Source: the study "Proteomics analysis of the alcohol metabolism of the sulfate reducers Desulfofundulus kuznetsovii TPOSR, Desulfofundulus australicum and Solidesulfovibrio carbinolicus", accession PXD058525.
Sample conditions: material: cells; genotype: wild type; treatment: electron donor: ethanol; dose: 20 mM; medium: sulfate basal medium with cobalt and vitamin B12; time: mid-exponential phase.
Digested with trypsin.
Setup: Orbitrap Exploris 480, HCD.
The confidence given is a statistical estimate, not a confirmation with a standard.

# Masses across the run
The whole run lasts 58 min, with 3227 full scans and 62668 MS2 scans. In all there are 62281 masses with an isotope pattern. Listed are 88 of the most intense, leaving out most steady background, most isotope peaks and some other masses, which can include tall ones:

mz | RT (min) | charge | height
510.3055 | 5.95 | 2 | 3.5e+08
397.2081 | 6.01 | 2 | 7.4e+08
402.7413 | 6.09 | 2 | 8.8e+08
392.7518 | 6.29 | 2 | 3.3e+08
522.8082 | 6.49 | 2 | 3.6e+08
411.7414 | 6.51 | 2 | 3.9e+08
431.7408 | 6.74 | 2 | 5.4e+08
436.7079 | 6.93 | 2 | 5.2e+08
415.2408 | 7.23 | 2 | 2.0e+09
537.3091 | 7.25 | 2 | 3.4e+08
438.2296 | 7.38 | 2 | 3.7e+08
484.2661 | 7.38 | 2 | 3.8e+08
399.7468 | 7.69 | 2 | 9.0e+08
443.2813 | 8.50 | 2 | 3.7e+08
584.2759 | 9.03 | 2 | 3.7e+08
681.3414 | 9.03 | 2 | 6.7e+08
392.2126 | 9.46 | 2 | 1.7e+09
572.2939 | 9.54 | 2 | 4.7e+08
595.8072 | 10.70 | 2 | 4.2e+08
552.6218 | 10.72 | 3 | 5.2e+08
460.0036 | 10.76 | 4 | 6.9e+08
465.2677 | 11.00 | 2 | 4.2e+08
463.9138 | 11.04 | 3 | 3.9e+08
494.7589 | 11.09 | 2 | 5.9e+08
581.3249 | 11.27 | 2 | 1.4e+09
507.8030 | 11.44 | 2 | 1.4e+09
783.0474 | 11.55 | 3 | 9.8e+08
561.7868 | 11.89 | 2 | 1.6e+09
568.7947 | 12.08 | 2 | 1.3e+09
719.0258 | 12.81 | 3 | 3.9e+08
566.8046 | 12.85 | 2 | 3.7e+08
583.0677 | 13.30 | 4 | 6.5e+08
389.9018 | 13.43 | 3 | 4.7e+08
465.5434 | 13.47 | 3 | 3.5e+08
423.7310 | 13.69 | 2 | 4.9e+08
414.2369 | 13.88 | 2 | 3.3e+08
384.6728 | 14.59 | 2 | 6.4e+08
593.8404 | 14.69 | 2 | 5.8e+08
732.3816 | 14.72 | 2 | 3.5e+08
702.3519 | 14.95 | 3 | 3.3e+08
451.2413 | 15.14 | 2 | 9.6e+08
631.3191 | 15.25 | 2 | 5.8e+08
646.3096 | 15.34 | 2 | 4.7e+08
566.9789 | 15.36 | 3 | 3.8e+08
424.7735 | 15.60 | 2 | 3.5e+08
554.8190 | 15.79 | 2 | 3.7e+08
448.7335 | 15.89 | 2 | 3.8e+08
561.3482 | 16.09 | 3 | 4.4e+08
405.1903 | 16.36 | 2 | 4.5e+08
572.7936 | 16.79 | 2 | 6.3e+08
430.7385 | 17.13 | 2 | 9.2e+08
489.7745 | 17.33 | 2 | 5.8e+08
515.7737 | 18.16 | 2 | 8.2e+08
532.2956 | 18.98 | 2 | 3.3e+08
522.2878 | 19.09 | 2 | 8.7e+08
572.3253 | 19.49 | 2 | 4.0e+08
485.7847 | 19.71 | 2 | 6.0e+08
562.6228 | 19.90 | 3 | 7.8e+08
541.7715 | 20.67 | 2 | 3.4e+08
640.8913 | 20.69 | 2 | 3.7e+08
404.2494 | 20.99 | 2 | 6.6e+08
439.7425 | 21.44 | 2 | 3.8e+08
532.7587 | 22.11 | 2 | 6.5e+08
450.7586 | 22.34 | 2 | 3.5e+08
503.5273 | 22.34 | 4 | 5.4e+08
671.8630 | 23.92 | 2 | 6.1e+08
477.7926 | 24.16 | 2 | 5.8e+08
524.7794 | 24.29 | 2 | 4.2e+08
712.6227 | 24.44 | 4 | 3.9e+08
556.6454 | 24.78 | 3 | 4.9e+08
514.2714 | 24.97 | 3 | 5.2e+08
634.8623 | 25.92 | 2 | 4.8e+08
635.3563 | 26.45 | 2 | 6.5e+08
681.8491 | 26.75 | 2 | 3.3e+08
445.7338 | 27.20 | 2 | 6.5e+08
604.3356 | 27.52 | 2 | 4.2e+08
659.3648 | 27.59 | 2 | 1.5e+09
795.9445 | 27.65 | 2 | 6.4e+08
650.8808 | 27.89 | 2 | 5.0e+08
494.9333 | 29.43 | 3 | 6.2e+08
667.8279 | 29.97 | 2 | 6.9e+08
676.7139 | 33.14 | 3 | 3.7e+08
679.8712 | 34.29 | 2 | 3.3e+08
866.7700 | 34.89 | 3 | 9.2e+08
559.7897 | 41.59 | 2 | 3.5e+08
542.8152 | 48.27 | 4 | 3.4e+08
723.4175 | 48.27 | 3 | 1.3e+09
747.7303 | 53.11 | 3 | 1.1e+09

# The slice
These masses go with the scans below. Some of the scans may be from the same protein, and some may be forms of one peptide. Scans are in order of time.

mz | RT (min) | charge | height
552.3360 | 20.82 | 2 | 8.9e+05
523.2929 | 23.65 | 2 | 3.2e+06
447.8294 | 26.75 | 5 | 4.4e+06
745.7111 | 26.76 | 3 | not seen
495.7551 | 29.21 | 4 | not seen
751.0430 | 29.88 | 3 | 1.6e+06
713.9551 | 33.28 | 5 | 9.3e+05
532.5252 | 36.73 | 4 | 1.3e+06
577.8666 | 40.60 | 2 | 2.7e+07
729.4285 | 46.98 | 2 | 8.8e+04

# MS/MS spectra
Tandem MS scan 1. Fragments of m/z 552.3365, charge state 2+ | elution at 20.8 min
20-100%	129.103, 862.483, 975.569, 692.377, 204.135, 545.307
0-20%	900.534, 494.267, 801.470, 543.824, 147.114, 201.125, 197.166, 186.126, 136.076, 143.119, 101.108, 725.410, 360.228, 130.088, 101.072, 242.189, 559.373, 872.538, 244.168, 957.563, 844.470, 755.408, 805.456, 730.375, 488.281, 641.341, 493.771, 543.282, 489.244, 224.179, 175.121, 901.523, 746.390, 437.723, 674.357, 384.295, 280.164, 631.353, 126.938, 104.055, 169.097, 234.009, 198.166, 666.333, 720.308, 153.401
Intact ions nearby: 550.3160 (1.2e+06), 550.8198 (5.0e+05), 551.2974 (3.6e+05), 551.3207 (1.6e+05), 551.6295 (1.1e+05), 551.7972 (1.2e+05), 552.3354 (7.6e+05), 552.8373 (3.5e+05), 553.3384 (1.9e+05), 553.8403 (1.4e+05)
Suggested sequence: KLGLFGGAGVGK
Est. probability: 99%
Could also be: -
Ion assignments:
  101.108 a1
  129.103 y1-H2O
  130.088 y1-NH3
  147.114 y1
  186.126 y2-H2O
  204.135 y2
  224.179 b2-H2O
  242.189 b2
  360.228 y4
  488.281 y6
  543.824 p-NH3++
  545.307 y7
  692.377 y8
  801.470 b9
  805.456 y9
  862.483 y10
  872.538 a10
  900.534 b10
  957.563 b11
  975.569 y11

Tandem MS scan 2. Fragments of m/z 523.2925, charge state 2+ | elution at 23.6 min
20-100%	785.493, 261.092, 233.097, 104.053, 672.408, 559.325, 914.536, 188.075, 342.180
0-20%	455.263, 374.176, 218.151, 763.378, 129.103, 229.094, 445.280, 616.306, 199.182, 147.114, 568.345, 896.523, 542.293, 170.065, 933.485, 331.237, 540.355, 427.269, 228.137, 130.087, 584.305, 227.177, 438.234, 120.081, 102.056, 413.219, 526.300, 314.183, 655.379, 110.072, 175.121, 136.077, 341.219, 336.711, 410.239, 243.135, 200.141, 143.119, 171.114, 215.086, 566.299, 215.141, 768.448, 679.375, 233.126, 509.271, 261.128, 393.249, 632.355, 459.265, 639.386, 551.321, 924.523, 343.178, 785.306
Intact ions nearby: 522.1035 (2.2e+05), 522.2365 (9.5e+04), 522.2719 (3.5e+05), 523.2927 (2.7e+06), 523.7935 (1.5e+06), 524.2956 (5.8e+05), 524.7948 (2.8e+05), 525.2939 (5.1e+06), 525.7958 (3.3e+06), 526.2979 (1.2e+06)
Suggested sequence: MELINNIAK
Est. probability: 99%
Could also be: -
Ion assignments:
  102.056 imm. E
  104.053 imm. M
  129.103 y1-H2O
  130.087 y1-NH3
  147.114 y1
  199.182 internal-LI-CO
  200.141 y2-H2O
  215.141 internal-EL-CO
  218.151 y2
  227.177 internal-LI
  228.137 internal-IN
  229.094 internal-NN
  233.097 a2
  243.135 internal-EL
  261.092 b2
  331.237 y3
  336.711 y6++
  341.219 internal-LIN
  342.180 internal-INN
  374.176 b3
  393.249 y7++
  413.219 internal-NNIA
  427.269 y4-H2O
  445.280 y4
  455.263 internal-LINN
  542.293 y5-NH3
  559.325 y5
  655.379 y6-NH3
  672.408 y6
  785.493 y7
  896.523 y8-H2O
  914.536 y8

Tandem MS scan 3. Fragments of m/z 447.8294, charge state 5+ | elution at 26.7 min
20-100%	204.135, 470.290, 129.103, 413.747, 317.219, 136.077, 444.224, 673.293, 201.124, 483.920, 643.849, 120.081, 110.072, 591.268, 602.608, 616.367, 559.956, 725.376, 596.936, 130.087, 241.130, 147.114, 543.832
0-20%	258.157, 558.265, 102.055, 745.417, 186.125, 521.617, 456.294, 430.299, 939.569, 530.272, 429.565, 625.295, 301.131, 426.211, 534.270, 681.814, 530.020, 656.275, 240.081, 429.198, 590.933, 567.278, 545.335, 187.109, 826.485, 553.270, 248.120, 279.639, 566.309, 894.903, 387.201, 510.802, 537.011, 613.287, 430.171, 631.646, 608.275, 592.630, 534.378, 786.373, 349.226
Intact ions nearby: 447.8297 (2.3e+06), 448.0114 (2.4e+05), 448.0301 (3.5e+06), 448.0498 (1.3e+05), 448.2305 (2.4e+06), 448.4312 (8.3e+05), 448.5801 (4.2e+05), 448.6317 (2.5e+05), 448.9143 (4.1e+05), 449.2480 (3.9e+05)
Suggested sequence: TREGNDLYHEFKEADILGK
Est. probability: 99%
Could also be: -
Ion assignments:
  102.055 imm. E
  110.072 imm. H
  120.081 imm. F
  129.103 y1-H2O
  130.087 y1-NH3
  136.077 imm. Y
  147.114 y1
  186.125 y2-H2O
  187.109 y2-NH3
  204.135 y2
  241.130 b2-NH3
  258.157 b2
  279.639 b5++
  301.131 internal-YH
  317.219 y3
  387.201 b3
  426.211 b4-H2O
  429.198 internal-EADI
  429.565 y11+++
  430.299 y4
  444.224 b4
  483.920 y12+++
  521.617 y13+++
  530.272 a5
  545.335 y5
  558.265 b5
  559.956 y14+++
  566.309 y10-H2O++
  602.608 b15+++
  608.275 b10++
  616.367 y6
  643.849 y11++
  656.275 b6-NH3
  673.293 b6
  681.814 b11++
  725.376 y12++
  745.417 y7
  786.373 b7
  894.903 b15-NH3++

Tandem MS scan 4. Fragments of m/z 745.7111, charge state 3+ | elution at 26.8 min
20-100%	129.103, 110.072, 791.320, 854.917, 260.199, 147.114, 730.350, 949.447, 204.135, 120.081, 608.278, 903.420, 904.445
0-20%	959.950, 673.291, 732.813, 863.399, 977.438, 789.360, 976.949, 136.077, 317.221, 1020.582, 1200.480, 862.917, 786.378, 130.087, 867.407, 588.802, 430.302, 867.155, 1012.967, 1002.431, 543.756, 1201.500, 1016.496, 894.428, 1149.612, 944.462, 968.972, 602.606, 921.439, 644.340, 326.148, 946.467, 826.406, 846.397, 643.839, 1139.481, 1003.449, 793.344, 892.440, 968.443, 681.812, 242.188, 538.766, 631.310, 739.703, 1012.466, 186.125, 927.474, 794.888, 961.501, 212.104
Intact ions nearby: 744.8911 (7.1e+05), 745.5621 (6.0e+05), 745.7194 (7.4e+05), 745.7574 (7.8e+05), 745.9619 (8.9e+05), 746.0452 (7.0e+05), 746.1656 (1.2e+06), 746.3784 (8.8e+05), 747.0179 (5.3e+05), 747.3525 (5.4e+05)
The same neutral mass as scan 3, at another charge and at about the same time. The peaks in common include scan 3's b7, b10++, b11++, y1, y2, y3, y4 and y11++.
Suggested sequence: TREGNDLYHEFKEADILGK
Est. probability: 99%
Could also be: -
Ion assignments:
  110.072 imm. H
  120.081 imm. F
  129.103 y1-H2O
  130.087 y1-NH3
  136.077 imm. Y
  147.114 y1
  186.125 y2-H2O
  204.135 y2
  317.221 y3
  430.302 y4
  543.756 b9++
  608.278 b10++
  643.839 y11++
  644.340 y11++ isotope
  673.291 b6
  681.812 b11++
  739.703 p-H2O+++
  786.378 b7
  903.420 b15++
  949.447 b8
  959.950 b16++
  1016.496 b17++
  1020.582 y9
  1149.612 y10

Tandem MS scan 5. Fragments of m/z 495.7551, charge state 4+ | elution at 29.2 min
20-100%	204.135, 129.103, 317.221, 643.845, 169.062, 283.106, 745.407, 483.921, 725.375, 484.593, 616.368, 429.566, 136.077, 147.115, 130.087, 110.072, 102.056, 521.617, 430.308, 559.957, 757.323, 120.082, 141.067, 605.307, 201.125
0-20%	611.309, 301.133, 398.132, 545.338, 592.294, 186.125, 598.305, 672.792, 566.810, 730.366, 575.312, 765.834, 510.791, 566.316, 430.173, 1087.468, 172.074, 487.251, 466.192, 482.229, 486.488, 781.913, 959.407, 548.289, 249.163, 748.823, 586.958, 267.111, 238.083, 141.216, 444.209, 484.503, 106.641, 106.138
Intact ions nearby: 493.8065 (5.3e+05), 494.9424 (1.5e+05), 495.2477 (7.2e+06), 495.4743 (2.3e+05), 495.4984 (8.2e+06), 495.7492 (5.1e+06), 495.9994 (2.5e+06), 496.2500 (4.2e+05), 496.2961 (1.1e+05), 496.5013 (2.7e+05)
Suggested sequence: EGNDLYHEFKEADILGK via the M+2 peak
Est. probability: 90%
Could also be: -
Ion assignments:
  102.056 a1
  110.072 imm. H
  120.082 imm. F
  129.103 y1-H2O
  130.087 y1-NH3
  136.077 imm. Y
  147.115 y1
  169.062 b2-H2O
  172.074 internal-GN
  186.125 y2-H2O
  204.135 y2
  267.111 internal-HE
  283.106 b3-H2O
  301.133 internal-YH
  317.221 y3
  398.132 b4-H2O
  429.566 y11+++
  430.173 internal-YHE
  430.308 y4
  444.209 internal-KEAD
  483.921 y12+++
  510.791 y9++
  521.617 y13+++
  545.338 y5
  559.957 y14+++
  566.316 y10-H2O++
  566.810 y10-NH3++
  575.312 y10++
  592.294 b15+++
  616.368 y6
  643.845 y11++
  672.792 b11-H2O++
  725.375 y12++
  745.407 y7
  765.834 b13-H2O++
  781.913 y13++
  1087.468 b9-H2O

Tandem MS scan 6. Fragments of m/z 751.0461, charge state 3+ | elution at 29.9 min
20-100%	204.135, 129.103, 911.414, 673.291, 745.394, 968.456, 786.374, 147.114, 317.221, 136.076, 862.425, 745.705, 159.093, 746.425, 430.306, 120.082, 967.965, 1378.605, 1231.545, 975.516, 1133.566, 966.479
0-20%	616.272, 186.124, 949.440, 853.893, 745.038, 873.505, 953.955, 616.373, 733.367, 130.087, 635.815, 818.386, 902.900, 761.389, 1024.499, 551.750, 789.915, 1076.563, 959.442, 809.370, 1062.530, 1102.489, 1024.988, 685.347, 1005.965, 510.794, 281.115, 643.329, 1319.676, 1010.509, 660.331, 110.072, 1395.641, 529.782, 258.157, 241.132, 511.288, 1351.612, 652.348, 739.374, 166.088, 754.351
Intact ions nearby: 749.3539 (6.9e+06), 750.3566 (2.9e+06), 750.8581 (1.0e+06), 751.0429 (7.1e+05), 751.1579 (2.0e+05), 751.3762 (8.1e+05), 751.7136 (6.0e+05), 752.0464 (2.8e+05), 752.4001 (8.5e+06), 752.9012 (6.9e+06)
Against scan 4, this peptide measures about 16.01 Da heavier. Shared peaks include scan 4's b6, b7, b8, y1, y2, y3 and y4. Moved by the same mass, divided by the ion's charge: that scan's b9++ to 551.750, b10++ to 616.272, b15++ to 911.414, b16++ to 967.965, b17++ to 1024.499.
Suggested sequence: TREGNDLYH(+15.99)EFKEADILGK
Est. probability: 90%
Could also be: -
Ion assignments:
  110.072 imm. H
  120.082 imm. F
  129.103 y1-H2O
  130.087 y1-NH3
  136.076 imm. Y
  147.114 y1
  186.124 y2-H2O
  204.135 y2
  241.132 b2-NH3
  258.157 b2
  317.221 y3
  430.306 y4
  510.794 y9++
  551.750 b9++
  616.272 b10++
  616.373 y6
  643.329 y11-NH3++
  673.291 b6
  733.367 y12++
  745.038 p-H2O+++
  786.374 b7
  789.915 y13++
  809.370 b13-H2O++
  818.386 b13++
  853.893 b14++
  873.505 y8
  902.900 b15-NH3++
  911.414 b15++
  949.440 b8
  959.442 b16-NH3++
  967.965 b16++
  1024.499 b17++
  1102.489 b9
  1231.545 b10
  1378.605 b11

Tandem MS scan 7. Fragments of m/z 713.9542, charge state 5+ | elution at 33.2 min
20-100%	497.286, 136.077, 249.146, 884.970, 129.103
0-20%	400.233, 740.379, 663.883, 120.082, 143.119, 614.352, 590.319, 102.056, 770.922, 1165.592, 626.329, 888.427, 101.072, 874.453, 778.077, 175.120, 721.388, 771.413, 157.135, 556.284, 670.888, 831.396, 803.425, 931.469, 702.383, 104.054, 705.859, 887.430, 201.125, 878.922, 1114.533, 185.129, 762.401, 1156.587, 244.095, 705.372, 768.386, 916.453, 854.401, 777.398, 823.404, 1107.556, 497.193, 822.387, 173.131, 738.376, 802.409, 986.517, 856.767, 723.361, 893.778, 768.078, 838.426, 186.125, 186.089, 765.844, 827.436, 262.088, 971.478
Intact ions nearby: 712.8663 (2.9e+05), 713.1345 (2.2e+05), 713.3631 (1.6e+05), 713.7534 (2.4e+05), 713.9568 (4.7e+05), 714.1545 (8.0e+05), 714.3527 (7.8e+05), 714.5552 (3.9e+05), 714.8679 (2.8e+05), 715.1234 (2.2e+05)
Suggested sequence: EGNDLYHEFKEADILGKASLVYGQM(+15.99)NEPPGAR via the M+1 peak
Est. probability: 55%
Could also be: -
Ion assignments:
  101.072 imm. Q
  102.056 a1
  104.054 imm. M
  120.082 imm. F
  136.077 imm. Y
  173.131 internal-SL-CO
  175.120 y1
  186.089 internal-GQ
  186.125 internal-GK
  201.125 internal-SL
  244.095 internal-NE
  249.146 y5++
  262.088 internal-M(+15.99)N
  400.233 y4
  497.286 y5
  626.329 y6
  740.379 y7
  777.398 b21+++
  823.404 y8-CH4SO
  878.922 b15-H2O++
  887.430 y17-NH3++
  971.478 b17-H2O++
  1156.587 b21-H2O++
  1165.592 b21++

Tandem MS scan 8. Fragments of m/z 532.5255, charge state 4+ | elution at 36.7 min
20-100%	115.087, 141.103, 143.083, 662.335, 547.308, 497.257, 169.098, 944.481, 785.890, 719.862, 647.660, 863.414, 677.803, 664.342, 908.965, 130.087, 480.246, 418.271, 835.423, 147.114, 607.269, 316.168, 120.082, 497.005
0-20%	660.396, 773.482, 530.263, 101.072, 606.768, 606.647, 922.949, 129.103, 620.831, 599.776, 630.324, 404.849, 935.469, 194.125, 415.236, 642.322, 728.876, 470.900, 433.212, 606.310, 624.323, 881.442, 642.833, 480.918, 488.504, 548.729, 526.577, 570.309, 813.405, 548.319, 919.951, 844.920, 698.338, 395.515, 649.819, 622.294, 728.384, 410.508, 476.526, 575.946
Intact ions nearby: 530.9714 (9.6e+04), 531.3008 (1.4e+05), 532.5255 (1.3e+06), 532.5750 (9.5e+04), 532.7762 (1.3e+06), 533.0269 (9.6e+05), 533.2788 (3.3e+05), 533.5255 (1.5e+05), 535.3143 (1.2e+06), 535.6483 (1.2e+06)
Suggested sequence: none found

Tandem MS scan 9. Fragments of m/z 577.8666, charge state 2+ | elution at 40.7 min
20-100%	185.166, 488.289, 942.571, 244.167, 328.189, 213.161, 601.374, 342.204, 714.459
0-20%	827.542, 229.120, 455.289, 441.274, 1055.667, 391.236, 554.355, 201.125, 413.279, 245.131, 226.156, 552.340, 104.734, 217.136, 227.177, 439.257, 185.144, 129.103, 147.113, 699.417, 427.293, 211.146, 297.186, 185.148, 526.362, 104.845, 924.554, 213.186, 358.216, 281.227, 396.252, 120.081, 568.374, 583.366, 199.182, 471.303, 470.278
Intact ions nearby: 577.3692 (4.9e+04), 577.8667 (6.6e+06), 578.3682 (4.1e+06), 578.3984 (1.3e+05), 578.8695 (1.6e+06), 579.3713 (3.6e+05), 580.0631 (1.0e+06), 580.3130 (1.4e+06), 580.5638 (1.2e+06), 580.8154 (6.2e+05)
Suggested sequence: VIDLLIPFPK
Est. probability: 99%
Could also be: -
Ion assignments:
  120.081 imm. F
  129.103 y1-H2O
  147.113 y1
  185.166 a2
  199.182 internal-LL-CO
  201.125 internal-ID-CO
  211.146 internal-IP
  213.161 b2
  217.136 internal-PF-CO
  226.156 y2-H2O
  227.177 internal-LL
  229.120 internal-ID
  244.167 y2
  245.131 internal-PF
  328.189 b3
  342.204 internal-IDL
  358.216 internal-IPF
  391.236 y3
  413.279 a4
  441.274 b4
  455.289 internal-IDLL
  470.278 y4-H2O
  471.303 internal-LIPF
  488.289 y4
  526.362 a5
  554.355 b5
  601.374 y5
  714.459 y6
  827.542 y7
  924.554 y8-H2O
  942.571 y8

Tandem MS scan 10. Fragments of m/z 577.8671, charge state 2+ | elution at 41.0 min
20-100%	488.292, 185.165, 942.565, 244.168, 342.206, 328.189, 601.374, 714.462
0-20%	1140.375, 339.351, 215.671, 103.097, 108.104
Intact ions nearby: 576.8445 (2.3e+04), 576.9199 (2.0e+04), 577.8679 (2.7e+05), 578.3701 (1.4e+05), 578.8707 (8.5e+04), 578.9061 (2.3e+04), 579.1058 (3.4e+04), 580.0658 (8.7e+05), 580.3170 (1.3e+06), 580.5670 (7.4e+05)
Same precursor as scan 9 and at about the same time. Recurring here: scan 9's b3, y2, y4, y5, y6 and y8.
Suggested sequence: VIDLLIPFPK
Est. probability: 99%
Could also be: -
Ion assignments:
  185.165 a2
  244.168 y2
  328.189 b3
  342.206 internal-IDL
  488.292 y4
  601.374 y5
  714.462 y6
  942.565 y8

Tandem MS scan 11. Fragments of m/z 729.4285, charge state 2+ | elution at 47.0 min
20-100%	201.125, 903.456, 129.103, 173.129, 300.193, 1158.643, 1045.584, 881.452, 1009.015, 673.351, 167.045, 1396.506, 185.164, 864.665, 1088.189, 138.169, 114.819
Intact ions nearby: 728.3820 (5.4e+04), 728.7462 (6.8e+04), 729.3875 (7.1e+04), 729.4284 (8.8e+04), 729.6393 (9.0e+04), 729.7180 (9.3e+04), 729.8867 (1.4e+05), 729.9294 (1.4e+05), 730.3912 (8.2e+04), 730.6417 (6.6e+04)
Suggested sequence: TVVLMELINNIAK
Est. probability: 90%
Could also be: -
Ion assignments:
  129.103 y1-H2O
  173.129 a2
  201.125 b2
  300.193 b3
  673.351 b6
  1045.584 y9
  1158.643 y10

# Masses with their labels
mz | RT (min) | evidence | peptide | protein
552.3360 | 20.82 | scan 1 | KLGLFGGAGVGK | atpD
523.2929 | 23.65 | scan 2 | MELINNIAK | atpD
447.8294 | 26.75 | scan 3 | TREGNDLYHEFKEADILGK | atpD
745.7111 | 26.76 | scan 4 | TREGNDLYHEFKEADILGK | atpD
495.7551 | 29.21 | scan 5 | EGNDLYHEFKEADILGK via the M+2 peak | atpD
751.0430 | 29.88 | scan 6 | TREGNDLYH(+15.99)EFKEADILGK | atpD
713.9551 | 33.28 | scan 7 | EGNDLYHEFKEADILGKASLVYGQM(+15.99)NEPPGAR via the M+1 peak (uncertain) | atpD, if the peptide is right
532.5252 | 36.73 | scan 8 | unassigned | -
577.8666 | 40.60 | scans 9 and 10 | VIDLLIPFPK | atpD
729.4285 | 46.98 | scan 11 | TVVLMELINNIAK | atpD

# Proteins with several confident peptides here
- Scans 1, 2, 3, 4, 5, 6, 9, 10 and 11: 6 peptides of ATP synthase subunit beta (atpD, A0A4P6I4U9, Solidesulfovibrio carbinolicus). These scans cover residues 142-151, 154-178 and 193-211 of its 470 residues. Scan 7 may belong here too.